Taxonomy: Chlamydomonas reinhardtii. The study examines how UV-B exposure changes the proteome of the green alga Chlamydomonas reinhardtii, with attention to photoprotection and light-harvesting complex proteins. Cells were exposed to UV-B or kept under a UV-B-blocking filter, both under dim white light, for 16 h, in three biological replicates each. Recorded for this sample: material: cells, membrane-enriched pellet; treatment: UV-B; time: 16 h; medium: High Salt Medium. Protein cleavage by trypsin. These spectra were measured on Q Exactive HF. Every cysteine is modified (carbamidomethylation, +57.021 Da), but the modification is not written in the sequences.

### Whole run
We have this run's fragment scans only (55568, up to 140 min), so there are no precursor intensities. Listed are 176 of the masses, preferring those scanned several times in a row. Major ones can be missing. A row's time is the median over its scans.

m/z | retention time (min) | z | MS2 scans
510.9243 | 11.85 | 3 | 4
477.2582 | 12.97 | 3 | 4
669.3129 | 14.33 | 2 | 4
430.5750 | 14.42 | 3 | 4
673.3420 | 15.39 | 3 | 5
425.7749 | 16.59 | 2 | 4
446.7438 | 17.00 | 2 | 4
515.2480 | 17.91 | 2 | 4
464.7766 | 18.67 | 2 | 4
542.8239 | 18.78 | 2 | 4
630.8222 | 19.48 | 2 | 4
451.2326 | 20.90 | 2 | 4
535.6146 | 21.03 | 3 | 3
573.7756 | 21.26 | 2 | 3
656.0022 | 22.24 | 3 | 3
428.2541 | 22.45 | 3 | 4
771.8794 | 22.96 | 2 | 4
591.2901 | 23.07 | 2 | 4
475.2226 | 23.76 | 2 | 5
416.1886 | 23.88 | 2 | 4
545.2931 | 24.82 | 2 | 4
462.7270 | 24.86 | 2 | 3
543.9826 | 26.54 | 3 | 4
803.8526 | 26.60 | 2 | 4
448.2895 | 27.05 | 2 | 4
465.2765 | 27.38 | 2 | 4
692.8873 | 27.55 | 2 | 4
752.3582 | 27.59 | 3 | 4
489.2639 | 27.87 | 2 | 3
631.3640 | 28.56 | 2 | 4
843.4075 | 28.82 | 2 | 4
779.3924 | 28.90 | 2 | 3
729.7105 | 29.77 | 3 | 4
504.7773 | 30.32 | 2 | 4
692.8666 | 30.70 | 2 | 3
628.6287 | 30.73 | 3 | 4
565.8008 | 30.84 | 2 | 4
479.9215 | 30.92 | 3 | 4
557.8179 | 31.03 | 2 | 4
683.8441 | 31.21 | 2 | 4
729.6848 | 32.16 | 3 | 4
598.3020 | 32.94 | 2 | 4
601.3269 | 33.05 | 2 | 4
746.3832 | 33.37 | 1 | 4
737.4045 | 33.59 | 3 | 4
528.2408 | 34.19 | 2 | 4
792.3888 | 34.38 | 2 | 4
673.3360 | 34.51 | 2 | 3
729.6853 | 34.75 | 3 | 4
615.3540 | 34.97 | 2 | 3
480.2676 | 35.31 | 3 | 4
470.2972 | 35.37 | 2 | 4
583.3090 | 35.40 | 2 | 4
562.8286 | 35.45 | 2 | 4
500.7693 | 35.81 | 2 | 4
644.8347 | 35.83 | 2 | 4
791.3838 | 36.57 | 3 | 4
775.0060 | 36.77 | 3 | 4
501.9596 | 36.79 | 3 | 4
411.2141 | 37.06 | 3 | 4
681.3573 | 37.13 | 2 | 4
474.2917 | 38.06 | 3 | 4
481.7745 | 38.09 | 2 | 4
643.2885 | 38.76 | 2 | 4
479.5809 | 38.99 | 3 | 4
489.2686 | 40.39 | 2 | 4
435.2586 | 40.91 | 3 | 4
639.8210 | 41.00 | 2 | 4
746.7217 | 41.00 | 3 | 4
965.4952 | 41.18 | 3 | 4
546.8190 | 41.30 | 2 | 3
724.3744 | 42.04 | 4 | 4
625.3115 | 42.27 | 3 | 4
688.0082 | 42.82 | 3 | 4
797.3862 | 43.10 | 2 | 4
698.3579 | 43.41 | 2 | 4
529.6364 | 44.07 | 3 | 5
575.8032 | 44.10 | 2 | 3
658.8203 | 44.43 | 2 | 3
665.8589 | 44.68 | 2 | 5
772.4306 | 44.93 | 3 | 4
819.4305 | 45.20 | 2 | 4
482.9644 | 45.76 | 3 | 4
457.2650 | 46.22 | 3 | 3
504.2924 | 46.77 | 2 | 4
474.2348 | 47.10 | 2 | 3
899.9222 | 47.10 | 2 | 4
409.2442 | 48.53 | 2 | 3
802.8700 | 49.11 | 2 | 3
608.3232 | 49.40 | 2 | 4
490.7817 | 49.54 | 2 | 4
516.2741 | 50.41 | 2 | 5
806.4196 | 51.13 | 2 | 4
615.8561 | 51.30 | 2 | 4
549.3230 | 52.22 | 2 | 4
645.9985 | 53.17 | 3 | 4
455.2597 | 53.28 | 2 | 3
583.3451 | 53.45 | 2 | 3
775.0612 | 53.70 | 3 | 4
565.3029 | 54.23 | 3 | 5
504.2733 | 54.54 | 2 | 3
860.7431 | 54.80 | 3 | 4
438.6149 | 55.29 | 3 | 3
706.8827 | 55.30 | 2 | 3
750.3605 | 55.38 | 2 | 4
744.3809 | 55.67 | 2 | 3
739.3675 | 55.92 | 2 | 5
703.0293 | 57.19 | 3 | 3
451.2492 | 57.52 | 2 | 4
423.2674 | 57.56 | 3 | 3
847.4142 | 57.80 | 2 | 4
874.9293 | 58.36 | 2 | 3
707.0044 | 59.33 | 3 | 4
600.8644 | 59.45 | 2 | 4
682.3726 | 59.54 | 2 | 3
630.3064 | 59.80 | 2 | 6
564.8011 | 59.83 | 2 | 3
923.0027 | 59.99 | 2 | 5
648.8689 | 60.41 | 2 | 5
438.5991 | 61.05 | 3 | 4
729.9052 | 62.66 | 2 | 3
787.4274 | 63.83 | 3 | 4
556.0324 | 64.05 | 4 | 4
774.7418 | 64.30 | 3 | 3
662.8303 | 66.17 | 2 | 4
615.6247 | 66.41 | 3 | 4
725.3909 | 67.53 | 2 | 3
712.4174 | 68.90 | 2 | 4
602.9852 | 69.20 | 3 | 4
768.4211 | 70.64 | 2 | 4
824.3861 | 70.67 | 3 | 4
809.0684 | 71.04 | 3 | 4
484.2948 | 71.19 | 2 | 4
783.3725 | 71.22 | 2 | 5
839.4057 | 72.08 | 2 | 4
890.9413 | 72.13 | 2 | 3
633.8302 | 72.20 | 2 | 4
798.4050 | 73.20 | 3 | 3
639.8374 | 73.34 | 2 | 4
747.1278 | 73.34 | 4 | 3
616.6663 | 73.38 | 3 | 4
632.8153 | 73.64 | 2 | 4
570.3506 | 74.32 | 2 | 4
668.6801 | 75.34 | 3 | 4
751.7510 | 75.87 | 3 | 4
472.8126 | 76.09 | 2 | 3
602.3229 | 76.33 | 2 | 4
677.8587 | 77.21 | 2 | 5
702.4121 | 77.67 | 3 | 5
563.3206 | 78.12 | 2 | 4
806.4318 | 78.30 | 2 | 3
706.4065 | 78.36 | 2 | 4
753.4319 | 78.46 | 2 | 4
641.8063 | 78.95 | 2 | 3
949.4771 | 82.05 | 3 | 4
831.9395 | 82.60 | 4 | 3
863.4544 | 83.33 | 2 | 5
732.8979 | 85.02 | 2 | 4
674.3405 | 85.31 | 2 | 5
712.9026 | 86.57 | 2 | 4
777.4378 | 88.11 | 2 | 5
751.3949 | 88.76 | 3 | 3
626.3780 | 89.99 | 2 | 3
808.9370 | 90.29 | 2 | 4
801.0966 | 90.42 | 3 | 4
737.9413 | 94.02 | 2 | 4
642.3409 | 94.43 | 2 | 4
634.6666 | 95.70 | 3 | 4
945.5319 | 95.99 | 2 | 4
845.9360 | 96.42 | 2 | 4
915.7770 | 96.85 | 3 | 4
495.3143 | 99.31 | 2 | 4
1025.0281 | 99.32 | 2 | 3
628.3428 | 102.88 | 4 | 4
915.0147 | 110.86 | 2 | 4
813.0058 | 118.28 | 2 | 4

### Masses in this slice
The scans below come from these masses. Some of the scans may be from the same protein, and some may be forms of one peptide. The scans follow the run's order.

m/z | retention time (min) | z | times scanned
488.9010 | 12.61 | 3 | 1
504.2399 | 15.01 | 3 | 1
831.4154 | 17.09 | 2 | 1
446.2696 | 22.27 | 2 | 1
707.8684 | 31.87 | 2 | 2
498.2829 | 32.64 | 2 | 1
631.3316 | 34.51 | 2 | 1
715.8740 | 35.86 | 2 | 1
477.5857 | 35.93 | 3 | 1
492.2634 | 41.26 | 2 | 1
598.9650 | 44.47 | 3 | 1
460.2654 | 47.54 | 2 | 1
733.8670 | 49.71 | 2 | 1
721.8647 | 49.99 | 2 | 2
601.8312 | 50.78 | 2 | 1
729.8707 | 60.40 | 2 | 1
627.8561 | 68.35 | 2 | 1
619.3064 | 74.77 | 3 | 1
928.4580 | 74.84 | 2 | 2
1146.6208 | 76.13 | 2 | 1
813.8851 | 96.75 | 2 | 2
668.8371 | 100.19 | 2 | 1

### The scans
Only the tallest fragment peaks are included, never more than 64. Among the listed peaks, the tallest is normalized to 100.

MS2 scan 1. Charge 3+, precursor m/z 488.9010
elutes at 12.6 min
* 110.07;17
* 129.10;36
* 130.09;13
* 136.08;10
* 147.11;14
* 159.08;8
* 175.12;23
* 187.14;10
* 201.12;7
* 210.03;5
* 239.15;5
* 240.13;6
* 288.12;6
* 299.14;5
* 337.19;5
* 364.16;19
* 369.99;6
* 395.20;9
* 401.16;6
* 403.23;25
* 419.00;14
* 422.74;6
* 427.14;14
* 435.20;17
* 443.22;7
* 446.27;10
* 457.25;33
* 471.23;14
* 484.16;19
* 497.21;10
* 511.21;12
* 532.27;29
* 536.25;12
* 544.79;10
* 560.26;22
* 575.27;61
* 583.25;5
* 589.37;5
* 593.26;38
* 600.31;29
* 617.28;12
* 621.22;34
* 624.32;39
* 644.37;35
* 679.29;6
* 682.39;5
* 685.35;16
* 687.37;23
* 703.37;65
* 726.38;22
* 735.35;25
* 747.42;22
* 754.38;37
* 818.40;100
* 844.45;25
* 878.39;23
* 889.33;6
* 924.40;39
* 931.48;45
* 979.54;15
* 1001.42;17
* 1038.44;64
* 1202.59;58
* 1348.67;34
Sequences that fit: {"(+27.99)-TCHGHPTLSEAVK": "35%"}
Source protein: Dihydrolipoyl dehydrogenase (CHLRE_18g749847v5, A8J1T4), if the peptide is right
Identified fragments: 110.07: Imm-H; 129.10: y1-H2O; 130.09: y1-NH3; 147.11: y1; 401.16: b7-H2O++; 422.74: y8++; 427.14: b3; 484.16: b4; 621.22: b5; 747.42: y7; 1001.42: b9-H2O

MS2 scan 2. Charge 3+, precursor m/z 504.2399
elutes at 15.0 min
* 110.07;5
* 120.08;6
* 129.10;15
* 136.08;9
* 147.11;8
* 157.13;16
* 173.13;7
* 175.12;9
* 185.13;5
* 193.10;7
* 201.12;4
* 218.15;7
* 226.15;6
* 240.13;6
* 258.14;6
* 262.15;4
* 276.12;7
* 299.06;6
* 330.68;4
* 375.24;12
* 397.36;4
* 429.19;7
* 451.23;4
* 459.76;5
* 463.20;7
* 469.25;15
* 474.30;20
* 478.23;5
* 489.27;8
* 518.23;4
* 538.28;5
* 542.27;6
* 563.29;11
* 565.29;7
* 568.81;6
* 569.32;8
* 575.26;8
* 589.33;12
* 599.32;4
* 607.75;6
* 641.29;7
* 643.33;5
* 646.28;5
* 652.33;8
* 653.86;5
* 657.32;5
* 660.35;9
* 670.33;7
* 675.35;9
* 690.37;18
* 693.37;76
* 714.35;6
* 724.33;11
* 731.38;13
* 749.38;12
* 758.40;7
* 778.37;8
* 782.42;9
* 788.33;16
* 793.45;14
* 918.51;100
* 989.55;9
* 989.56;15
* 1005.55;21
Sequences that fit: {"ALLNSSHM(+15.99)YMEAK": "90%"}
Source protein: Dihydrolipoyl dehydrogenase (CHLRE_18g749847v5, A8J1T4)
Identified fragments: 110.07: Imm-H; 129.10: y1-H2O; 136.08: Imm-Y; 147.11: y1; 157.13: a2; 185.13: b2; 201.12: y2-NH3; 218.15: y2; 463.20: y7++; 478.23: y4; 641.29: y5; 724.33: y6-CH4SO; 788.33: y6

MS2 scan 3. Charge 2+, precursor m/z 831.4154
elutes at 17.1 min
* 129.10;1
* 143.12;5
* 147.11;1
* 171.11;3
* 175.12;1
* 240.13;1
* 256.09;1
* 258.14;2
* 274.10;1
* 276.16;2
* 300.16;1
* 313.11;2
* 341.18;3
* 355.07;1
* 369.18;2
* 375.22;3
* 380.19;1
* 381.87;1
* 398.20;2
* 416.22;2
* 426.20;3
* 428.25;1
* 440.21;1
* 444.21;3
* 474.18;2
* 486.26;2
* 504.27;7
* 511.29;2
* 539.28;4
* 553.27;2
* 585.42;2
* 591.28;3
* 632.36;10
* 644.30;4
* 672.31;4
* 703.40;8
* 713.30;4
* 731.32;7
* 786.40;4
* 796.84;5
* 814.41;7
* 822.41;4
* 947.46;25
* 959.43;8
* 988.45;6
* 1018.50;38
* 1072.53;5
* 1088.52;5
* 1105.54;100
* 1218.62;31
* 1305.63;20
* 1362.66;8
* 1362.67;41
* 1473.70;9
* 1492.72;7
Sequences that fit: {"GLEGSLSADEAKEVEK": "99%"}
Source protein: Uncharacterized protein (CHLRE_07g338050v5, A8JCE9)
Identified fragments: 129.10: y1-H2O; 143.12: a2; 147.11: y1; 171.11: b2; 256.09: int. EGS-H2O; 258.14: y2-H2O; 274.10: int. EGS; 276.16: y2; 300.16: b3; 375.22: y3; 416.22: a5; 426.20: b5-H2O; 428.25: int. AKEV; 444.21: b5; 486.26: y4-H2O; 504.27: y4; 539.28: b6-H2O; 553.27: y10++; 632.36: y5; 644.30: b13++; 703.40: y6; 822.41: prec-H2O++; 947.46: y8; 959.43: b10; 1018.50: y9; 1088.52: y10-NH3; 1105.54: y10; 1218.62: y11; 1362.67: y13; 1473.70: y14-H2O

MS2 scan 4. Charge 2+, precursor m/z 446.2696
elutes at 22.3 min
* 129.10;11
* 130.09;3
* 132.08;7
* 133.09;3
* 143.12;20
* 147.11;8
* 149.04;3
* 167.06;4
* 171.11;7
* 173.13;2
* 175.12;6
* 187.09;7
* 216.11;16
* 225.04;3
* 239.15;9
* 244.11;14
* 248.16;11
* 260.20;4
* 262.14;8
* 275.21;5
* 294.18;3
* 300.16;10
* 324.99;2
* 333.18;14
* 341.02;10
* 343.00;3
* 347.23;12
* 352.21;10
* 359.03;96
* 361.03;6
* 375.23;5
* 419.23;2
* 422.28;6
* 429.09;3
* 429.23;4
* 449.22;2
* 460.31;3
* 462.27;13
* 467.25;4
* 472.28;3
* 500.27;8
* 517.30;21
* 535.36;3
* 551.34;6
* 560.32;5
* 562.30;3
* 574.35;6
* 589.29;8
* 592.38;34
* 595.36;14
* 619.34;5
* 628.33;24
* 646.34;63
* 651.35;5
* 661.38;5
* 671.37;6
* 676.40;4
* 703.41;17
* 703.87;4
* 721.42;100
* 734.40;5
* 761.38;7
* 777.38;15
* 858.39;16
Sequences that fit: {"GIEGLFKK": "99%"}
Source protein: Dihydrolipoyl dehydrogenase (CHLRE_18g749847v5, A8J1T4)
Identified fragments: 129.10: y1-H2O; 130.09: y1-NH3; 143.12: a2; 147.11: y1; 171.11: b2; 275.21: y2; 300.16: b3; 352.21: y6-H2O++; 422.28: y3; 535.36: y4; 592.38: y5; 703.41: y6-H2O; 721.42: y6

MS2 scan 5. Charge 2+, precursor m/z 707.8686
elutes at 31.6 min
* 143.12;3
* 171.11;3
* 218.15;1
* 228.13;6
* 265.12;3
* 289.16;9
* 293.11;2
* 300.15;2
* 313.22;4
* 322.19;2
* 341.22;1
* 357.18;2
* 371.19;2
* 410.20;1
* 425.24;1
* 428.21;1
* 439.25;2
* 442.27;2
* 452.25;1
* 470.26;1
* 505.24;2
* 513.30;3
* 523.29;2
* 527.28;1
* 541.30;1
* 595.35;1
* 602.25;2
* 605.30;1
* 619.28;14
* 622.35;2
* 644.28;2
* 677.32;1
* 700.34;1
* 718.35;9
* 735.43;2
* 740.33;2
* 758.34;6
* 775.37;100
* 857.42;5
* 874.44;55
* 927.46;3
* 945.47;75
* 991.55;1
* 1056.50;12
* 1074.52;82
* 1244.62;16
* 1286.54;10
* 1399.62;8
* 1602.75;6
Sequences that fit: {"GLGLEAVGVNTDNR": "99%"}
Source protein: Dihydrolipoyl dehydrogenase (CHLRE_18g749847v5, A8J1T4)
Identified fragments: 143.12: a2; 171.11: b2; 228.13: b3; 289.16: y2; 300.15: int. GLE; 313.22: a4; 341.22: b4; 357.18: int. EAVG; 371.19: int. GLEA; 442.27: a5; 452.25: b5-H2O; 470.26: b5; 505.24: y4; 513.30: a6; 523.29: b6-H2O; 541.30: b6; 602.25: y5-NH3; 619.28: y5; 622.35: b7-H2O; 700.34: y6-H2O; 718.35: y6; 758.34: y7-NH3; 775.37: y7; 857.42: y8-NH3; 874.44: y8; 927.46: y9-H2O; 945.47: y9; 1056.50: y10-H2O; 1074.52: y10; 1244.62: y12

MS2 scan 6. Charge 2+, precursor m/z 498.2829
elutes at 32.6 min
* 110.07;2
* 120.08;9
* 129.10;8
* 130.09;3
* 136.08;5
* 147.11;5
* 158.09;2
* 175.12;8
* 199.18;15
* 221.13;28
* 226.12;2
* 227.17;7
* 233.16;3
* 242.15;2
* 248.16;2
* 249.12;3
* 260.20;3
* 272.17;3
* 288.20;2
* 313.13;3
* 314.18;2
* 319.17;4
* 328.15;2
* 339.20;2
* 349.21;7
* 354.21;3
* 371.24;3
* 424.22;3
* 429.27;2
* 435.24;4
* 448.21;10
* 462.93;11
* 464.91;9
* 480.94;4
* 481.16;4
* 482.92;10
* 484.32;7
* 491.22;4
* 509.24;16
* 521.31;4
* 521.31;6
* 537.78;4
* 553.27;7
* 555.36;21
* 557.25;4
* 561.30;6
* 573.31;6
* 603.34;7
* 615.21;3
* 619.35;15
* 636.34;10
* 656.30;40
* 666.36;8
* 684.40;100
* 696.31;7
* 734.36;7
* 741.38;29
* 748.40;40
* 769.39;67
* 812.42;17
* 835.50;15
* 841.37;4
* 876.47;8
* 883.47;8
Sequences that fit: {"IIIFCTTK": "99%"}
Source protein: RNA helicase (CHLRE_01g021600v5, A0A2K3E652)
Identified fragments: 120.08: Imm-F; 129.10: y1-H2O; 130.09: y1-NH3; 147.11: y1; 199.18: a2; 227.17: b2; 248.16: y2; 349.21: y3; 491.22: y4-H2O; 509.24: y4; 656.30: y5; 748.40: b6; 769.39: y6

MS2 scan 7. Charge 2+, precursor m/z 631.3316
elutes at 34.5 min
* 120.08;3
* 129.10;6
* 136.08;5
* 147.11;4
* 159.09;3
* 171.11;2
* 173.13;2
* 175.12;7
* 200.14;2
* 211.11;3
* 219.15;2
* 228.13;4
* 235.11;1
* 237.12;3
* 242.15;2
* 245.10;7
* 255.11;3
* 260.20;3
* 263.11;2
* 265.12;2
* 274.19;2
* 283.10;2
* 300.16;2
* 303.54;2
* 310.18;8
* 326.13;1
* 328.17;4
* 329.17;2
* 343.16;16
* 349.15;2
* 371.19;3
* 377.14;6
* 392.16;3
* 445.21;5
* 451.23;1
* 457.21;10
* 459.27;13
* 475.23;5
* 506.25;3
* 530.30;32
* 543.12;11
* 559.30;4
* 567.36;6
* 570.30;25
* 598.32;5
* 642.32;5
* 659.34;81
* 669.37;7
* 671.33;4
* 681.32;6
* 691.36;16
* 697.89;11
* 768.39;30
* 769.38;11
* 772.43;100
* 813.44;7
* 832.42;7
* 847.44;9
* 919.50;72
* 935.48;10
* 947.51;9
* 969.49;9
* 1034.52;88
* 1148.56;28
Sequences that fit: {"LNDFLEAGQVR": "99%"}
Source protein: RNA helicase (CHLRE_01g021600v5, A0A2K3E652)
Identified fragments: 120.08: Imm-F; 175.12: y1; 200.14: a2; 211.11: b2-NH3; 228.13: b2; 274.19: y2; 326.13: b3-NH3; 343.16: b3; 371.19: int. LEAG; 377.14: int. NDF; 459.27: y4; 530.30: y5; 642.32: y6-NH3; 659.34: y6; 772.43: y7; 919.50: y8; 1034.52: y9; 1148.56: y10

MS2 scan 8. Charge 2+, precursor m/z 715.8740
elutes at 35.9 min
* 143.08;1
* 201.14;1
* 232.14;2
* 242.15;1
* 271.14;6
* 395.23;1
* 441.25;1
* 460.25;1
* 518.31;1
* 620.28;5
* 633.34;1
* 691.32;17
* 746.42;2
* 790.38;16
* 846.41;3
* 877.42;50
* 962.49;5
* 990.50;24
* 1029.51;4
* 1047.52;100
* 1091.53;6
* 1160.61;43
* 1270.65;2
Sequences that fit: {"AAQLGLSVACVEGR": "99%"}
Source protein: Dihydrolipoyl dehydrogenase (CHLRE_18g749847v5, A8J1T4)
Identified fragments: 143.08: b2; 232.14: y2; 242.15: int. QL; 271.14: b3; 441.25: b5; 460.25: y4; 620.28: y5; 691.32: y6; 790.38: y7; 877.42: y8; 990.50: y9; 1029.51: y10-H2O; 1047.52: y10; 1160.61: y11; 1270.65: y12-H2O

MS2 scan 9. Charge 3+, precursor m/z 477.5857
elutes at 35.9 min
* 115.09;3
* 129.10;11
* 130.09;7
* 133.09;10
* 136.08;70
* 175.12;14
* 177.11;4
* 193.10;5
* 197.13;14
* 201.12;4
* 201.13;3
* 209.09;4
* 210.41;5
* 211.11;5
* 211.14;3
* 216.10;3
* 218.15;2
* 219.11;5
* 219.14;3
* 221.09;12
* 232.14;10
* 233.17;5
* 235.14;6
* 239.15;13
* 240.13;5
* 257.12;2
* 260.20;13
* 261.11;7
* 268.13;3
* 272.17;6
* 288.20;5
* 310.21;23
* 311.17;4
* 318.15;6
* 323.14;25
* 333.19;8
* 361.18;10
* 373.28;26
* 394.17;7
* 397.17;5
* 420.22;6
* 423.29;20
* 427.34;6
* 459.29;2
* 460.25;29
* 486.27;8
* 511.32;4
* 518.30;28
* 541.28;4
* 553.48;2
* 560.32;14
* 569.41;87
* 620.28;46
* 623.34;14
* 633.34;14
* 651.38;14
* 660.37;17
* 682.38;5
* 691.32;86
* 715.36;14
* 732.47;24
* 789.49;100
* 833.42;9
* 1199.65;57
Same neutral mass as scan 8, at another charge and at about the same time. Recurring here: scan 8's y2, y4, y5 and y6.
Sequences that fit: {"AAQLGLSVACVEGR": "90%"}
Source protein: Dihydrolipoyl dehydrogenase (CHLRE_18g749847v5, A8J1T4)
Identified fragments: 115.09: a2; 175.12: y1; 232.14: y2; 361.18: y3; 460.25: y4; 620.28: y5; 691.32: y6

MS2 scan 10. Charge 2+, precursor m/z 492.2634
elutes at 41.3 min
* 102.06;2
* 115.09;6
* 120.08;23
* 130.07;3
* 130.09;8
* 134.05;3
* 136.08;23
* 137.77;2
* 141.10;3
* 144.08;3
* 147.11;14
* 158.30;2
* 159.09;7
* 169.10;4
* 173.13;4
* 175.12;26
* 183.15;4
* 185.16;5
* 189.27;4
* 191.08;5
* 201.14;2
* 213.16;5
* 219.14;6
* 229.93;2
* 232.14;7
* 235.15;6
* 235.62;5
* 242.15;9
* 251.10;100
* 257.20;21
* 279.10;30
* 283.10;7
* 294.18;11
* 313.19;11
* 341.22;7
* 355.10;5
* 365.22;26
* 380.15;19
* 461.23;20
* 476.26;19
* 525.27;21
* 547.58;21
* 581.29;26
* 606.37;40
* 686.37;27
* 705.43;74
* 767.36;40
Sequences that fit: {"DYVLQAFK": "99%"}
Source protein: RNA helicase (CHLRE_01g021600v5, A0A2K3E652)
Identified fragments: 120.08: Imm-F; 130.09: y1-NH3; 136.08: Imm-Y; 147.11: y1; 185.16: int. VL-CO; 213.16: int. VL; 242.15: int. LQ; 251.10: a2; 279.10: b2; 294.18: y2; 313.19: int. LQA; 341.22: int. VLQ; 365.22: y3; 476.26: y4-NH3; 606.37: y5; 705.43: y6

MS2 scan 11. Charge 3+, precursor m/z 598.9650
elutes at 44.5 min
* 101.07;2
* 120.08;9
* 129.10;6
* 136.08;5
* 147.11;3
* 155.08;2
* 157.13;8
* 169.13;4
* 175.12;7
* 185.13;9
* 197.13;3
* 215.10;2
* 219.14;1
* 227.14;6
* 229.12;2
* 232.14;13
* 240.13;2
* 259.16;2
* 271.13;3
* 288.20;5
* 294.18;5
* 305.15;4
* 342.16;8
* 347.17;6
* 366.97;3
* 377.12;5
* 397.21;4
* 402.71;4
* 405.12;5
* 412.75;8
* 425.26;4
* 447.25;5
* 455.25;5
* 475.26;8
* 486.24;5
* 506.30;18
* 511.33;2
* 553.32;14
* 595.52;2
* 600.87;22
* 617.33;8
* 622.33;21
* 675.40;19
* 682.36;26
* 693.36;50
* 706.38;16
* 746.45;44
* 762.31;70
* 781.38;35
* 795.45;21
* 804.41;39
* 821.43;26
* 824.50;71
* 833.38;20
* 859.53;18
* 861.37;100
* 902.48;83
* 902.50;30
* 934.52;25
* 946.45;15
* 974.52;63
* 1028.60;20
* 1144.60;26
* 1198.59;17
Sequences that fit: {"(-17.03)-QSERDYVLQAFKDGR": "99%"}
Source protein: RNA helicase (CHLRE_01g021600v5, A0A2K3E652)
Identified fragments: 101.07: Imm-Q; 120.08: Imm-F; 136.08: Imm-Y; 175.12: y1; 232.14: y2; 347.17: y3; 402.71: y7-NH3++; 475.26: y4; 622.33: y5; 693.36: y6; 762.31: b6; 804.41: y7-NH3; 821.43: y7; 833.38: a7; 861.37: b7; 934.52: y8

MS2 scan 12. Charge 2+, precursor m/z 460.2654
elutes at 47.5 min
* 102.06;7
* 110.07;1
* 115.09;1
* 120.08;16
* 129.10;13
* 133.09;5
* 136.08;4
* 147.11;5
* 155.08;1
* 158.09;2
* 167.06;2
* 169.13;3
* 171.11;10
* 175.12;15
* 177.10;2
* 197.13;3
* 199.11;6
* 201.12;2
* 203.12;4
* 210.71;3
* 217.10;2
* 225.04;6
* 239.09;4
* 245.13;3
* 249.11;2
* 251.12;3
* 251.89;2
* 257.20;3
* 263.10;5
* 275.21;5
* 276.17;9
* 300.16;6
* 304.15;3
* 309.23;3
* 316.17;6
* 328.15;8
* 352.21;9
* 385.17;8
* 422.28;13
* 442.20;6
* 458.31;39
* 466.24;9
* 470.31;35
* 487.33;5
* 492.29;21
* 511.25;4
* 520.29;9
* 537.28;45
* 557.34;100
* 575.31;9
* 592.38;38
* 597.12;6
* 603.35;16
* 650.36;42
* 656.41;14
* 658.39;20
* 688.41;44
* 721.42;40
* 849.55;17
Against scan 4, the neutral mass is about 27.99 Da heavier. Shared peaks include that scan's y1, y2, y3, y5 and y6. Moved by the same mass: that scan's b2 to 199.11, b3 to 328.15.
Sequences that fit: {"(+27.99)-GIEGLFKK": "85%"}
Source protein: Dihydrolipoyl dehydrogenase (CHLRE_18g749847v5, A8J1T4)
Identified fragments: 102.06: Imm-E; 120.08: Imm-F; 129.10: y1-H2O; 147.11: y1; 171.11: a2; 199.11: b2; 257.20: y2-H2O; 275.21: y2; 300.16: a3; 328.15: b3; 352.21: y6-H2O++; 385.17: b4; 422.28: y3; 592.38: y5; 721.42: y6

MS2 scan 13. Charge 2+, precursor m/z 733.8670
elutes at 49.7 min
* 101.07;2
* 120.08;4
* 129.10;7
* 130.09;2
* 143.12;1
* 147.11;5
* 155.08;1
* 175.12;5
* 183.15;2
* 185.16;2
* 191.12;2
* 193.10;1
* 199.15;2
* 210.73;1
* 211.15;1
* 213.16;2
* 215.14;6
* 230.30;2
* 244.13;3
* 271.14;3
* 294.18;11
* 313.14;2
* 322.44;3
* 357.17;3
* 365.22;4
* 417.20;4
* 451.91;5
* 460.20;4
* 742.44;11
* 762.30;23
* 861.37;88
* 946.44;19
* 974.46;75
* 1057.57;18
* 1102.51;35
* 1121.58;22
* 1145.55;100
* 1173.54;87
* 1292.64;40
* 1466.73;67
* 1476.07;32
Relative to scan 11, the neutral mass is about 328.15 Da lighter. Shared peaks include that scan's b6 and b7. Shifted by that mass: scan 11's y5 to 294.18 (y2 here), y6 to 365.22 (y3 here).
Sequences that fit: {"(-17.03)-QSERDYVLQAFK": "99%"}
Source protein: RNA helicase (CHLRE_01g021600v5, A0A2K3E652)
Identified fragments: 101.07: Imm-Q; 120.08: Imm-F; 129.10: y1-H2O; 130.09: y1-NH3; 147.11: y1; 185.16: int. VL-CO; 213.16: int. VL; 294.18: y2; 365.22: y3; 762.30: b6; 861.37: b7; 974.46: b8; 1102.51: b9; 1145.55: a10; 1173.54: b10; 1466.73: prec

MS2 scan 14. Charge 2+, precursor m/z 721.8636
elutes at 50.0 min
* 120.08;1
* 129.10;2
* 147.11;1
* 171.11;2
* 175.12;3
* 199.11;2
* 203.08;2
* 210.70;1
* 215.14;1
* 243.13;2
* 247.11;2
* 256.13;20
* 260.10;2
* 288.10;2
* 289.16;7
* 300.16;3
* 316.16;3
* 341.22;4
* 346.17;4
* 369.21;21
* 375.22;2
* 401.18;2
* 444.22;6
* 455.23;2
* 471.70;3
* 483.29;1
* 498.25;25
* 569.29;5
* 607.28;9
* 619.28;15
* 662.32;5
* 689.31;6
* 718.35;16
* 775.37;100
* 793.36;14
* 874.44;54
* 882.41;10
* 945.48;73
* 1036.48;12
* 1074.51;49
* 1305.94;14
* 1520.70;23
Against scan 5, this peptide measures about 27.99 Da heavier. Shared peaks include scan 5's y2, y5, y6, y7, y8, y9 and y10. Shifted by that mass: that scan's b2 to 199.11, b3 to 256.13, b4 to 369.21, b5 to 498.25, b6 to 569.29.
Sequences that fit: {"(+27.99)-GLGLEAVGVNTDNR": "90%"}
Source protein: Dihydrolipoyl dehydrogenase (CHLRE_18g749847v5, A8J1T4)
Identified fragments: 171.11: a2; 175.12: y1; 199.11: b2; 215.14: int. LE-CO; 243.13: int. LE; 256.13: b3; 289.16: y2; 300.16: int. GLE; 341.22: a4; 369.21: b4; 498.25: b5; 569.29: b6; 619.28: y5; 718.35: y6; 775.37: y7; 874.44: y8; 945.48: y9; 1074.51: y10

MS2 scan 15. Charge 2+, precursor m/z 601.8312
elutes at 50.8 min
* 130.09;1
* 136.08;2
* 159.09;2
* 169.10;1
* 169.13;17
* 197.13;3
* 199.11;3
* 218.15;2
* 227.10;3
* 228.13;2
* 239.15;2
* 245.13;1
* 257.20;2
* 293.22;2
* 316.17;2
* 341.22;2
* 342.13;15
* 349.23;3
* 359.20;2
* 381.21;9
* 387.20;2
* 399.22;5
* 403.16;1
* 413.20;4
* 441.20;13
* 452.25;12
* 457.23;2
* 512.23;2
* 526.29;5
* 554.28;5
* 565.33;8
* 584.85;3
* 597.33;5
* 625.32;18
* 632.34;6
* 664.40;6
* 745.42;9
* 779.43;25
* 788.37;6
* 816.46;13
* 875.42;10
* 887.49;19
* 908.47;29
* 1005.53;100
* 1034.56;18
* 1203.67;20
Sequences that fit: {"APFAALSGALER": "90%"}
Source protein: VHS domain-containing protein (CHLRE_06g302600v5, A0A2K3DR27)
Identified fragments: 169.10: b2; 316.17: b3; 387.20: b4; 632.34: y6; 745.42: y7; 816.46: y8; 887.49: y9; 1034.56: y10

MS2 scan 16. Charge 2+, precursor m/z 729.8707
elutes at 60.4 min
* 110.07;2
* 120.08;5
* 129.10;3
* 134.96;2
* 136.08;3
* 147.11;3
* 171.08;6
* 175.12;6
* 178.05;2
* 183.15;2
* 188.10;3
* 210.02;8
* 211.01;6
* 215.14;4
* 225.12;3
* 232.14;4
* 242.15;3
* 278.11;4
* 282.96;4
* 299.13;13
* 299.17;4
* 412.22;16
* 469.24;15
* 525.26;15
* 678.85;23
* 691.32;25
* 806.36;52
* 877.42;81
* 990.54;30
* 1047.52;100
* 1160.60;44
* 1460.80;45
Relative to scan 9, this peptide measures about 27.99 Da heavier. The peaks in common include scan 9's y1, y2 and y6.
Sequences that fit: {"(+27.99)-AAQLGLSVACVEGR": "85%"}
Source protein: Dihydrolipoyl dehydrogenase (CHLRE_18g749847v5, A8J1T4)
Identified fragments: 171.08: b2; 175.12: y1; 232.14: y2; 242.15: int. QL; 299.13: b3; 299.17: int. QLG; 412.22: b4; 469.24: b5; 691.32: y6; 877.42: y8; 1047.52: y10; 1160.60: y11

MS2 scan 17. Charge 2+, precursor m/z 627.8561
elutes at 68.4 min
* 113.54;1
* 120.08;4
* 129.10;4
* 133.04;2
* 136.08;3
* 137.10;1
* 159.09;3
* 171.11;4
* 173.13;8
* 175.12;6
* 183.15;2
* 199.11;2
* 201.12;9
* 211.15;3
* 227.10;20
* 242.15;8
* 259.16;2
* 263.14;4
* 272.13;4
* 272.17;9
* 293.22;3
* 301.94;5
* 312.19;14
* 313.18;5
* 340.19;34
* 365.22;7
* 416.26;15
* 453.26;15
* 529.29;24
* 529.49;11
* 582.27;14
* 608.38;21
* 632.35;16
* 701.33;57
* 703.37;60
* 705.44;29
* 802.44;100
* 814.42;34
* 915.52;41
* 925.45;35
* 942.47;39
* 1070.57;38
Sequences that fit: {"(+27.99)-TPILVATDVAAR": "85%"}
Source protein: RNA helicase (CHLRE_01g021600v5, A0A2K3E652)
Identified fragments: 171.11: int. VA; 175.12: y1; 183.15: int. PI-CO; 199.11: a2; 211.15: int. PI; 227.10: b2; 242.15: int. VAA; 312.19: a3; 340.19: b3; 416.26: y4; 453.26: b4; 632.35: y6; 703.37: y7; 802.44: y8; 915.52: y9

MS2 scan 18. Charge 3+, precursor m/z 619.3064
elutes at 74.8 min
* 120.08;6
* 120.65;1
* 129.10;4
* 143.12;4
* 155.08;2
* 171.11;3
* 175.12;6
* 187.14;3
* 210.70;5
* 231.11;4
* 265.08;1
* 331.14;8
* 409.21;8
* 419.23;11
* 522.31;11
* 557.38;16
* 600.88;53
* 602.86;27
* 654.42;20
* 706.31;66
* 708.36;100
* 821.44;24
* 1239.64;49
Sequences that fit: {"AVCMISNSTAIGEIFSR": "90%"}
Source protein: Tubulin alpha-1 chain (TUBA1, P09204) (or a close relative)
Identified fragments: 120.08: Imm-F; 143.12: a2; 171.11: b2; 175.12: y1; 331.14: b3; 409.21: y3; 522.31: y4; 708.36: y6; 821.44: y7

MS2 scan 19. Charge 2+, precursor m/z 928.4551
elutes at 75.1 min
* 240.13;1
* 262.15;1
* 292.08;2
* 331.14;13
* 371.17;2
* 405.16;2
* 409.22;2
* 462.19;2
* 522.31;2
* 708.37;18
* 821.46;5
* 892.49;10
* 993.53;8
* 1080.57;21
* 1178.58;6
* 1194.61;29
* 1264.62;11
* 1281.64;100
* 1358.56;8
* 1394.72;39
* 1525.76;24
Same neutral mass as scan 18, at another charge and at about the same time. Recurring here: scan 18's b3, y3, y4, y6 and y7.
Sequences that fit: {"AVCMISNSTAIGEIFSR": "99%"}
Source protein: Tubulin alpha-1 chain (TUBA1, P09204) (or a close relative)
Identified fragments: 262.15: y2; 292.08: int. CM; 331.14: b3; 405.16: int. CMI; 409.22: y3; 462.19: b4; 522.31: y4; 708.37: y6; 821.46: y7; 892.49: y8; 993.53: y9; 1080.57: y10; 1194.61: y11; 1264.62: y12-NH3; 1281.64: y12; 1394.72: y13; 1525.76: y14

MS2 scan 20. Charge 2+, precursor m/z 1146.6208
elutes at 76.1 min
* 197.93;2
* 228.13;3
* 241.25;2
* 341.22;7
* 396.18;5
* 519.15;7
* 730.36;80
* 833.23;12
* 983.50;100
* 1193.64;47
Sequences that fit: {"NILLATGSEVTPLPGVPIDEEK": "60%"}
Source protein: Dihydrolipoyl dehydrogenase (CHLRE_18g749847v5, A8J1T4), if the peptide is right
Identified fragments: 228.13: b2; 341.22: b3; 730.36: y6; 983.50: y9; 1193.64: y11

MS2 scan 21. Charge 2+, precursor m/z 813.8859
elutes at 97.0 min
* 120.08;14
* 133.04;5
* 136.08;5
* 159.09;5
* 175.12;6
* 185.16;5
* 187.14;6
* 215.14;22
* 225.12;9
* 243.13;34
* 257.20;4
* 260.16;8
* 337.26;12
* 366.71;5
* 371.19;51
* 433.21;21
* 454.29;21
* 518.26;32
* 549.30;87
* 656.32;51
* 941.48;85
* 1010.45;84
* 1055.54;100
Sequences that fit: {"(+27.99)-TIQFVDWCPTGFK": "40%"}
Source protein: Tubulin alpha-1 chain (TUBA1, P09204) (or a close relative), if the peptide is right
Identified fragments: 120.08: Imm-F; 133.04: Imm-C(cam); 159.09: Imm-W; 215.14: a2; 225.12: b2-H2O; 243.13: b2; 371.19: b3; 518.26: b4; 549.30: y5; 1010.45: y8

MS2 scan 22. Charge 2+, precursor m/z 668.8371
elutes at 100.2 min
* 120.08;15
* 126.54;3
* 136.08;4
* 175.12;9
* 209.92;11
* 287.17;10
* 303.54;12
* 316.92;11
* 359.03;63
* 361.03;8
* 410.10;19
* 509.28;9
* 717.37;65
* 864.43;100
Sequences that fit: {"(-17.03)-QTLFFSATWPR": "90%"}
Source protein: RNA helicase (CHLRE_01g021600v5, A0A2K3E652)
Identified fragments: 120.08: Imm-F; 175.12: y1; 717.37: y6; 864.43: y7

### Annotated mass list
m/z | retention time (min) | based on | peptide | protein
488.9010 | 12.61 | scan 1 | (+27.99)-TCHGHPTLSEAVK (only a guess) | Dihydrolipoyl dehydrogenase (A8J1T4), if the peptide is right
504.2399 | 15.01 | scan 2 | ALLNSSHM(+15.99)YMEAK | Dihydrolipoyl dehydrogenase (A8J1T4)
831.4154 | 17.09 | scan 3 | GLEGSLSADEAKEVEK | Uncharacterized protein (A8JCE9)
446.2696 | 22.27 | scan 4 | GIEGLFKK | Dihydrolipoyl dehydrogenase (A8J1T4)
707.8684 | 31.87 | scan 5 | GLGLEAVGVNTDNR | Dihydrolipoyl dehydrogenase (A8J1T4)
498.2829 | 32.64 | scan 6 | IIIFCTTK | RNA helicase (A0A2K3E652)
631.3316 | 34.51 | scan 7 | LNDFLEAGQVR | RNA helicase (A0A2K3E652)
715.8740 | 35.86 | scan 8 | AAQLGLSVACVEGR | Dihydrolipoyl dehydrogenase (A8J1T4)
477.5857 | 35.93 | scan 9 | AAQLGLSVACVEGR | Dihydrolipoyl dehydrogenase (A8J1T4)
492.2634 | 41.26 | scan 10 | DYVLQAFK | RNA helicase (A0A2K3E652)
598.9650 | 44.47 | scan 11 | (-17.03)-QSERDYVLQAFKDGR | RNA helicase (A0A2K3E652)
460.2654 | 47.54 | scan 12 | (+27.99)-GIEGLFKK | Dihydrolipoyl dehydrogenase (A8J1T4)
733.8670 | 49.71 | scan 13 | (-17.03)-QSERDYVLQAFK | RNA helicase (A0A2K3E652)
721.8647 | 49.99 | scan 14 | (+27.99)-GLGLEAVGVNTDNR | Dihydrolipoyl dehydrogenase (A8J1T4)
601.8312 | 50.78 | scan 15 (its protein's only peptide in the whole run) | APFAALSGALER | VHS domain-containing protein (A0A2K3DR27) (rests on one peptide)
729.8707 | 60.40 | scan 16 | (+27.99)-AAQLGLSVACVEGR | Dihydrolipoyl dehydrogenase (A8J1T4)
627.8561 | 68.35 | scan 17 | (+27.99)-TPILVATDVAAR | RNA helicase (A0A2K3E652)
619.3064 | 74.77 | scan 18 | AVCMISNSTAIGEIFSR | TUBA1 (or a close relative)
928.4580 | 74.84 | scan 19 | AVCMISNSTAIGEIFSR | TUBA1 (or a close relative)
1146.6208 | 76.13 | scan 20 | NILLATGSEVTPLPGVPIDEEK (uncertain) | Dihydrolipoyl dehydrogenase (A8J1T4), if the peptide is right
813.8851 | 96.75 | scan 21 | (+27.99)-TIQFVDWCPTGFK (only a guess) | TUBA1 (or a close relative), if the peptide is right
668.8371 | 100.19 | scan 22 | (-17.03)-QTLFFSATWPR | RNA helicase (A0A2K3E652)

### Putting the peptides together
- Scans 2, 4, 5, 8, 9, 12, 14 and 16: 4 peptides of Dihydrolipoyl dehydrogenase (CHLRE_18g749847v5, A8J1T4). These scans cover residues 56-69, 86-98, 132-139 and 314-327 of its 502 residues. Scans 1 and 20 may belong here too.
- Scans 6, 7, 10, 11, 13, 17 and 22: 7 peptides of RNA helicase (CHLRE_01g021600v5, A0A2K3E652). These scans cover residues 258-268, 304-314, 376-383 and 408-434 of its 623 residues.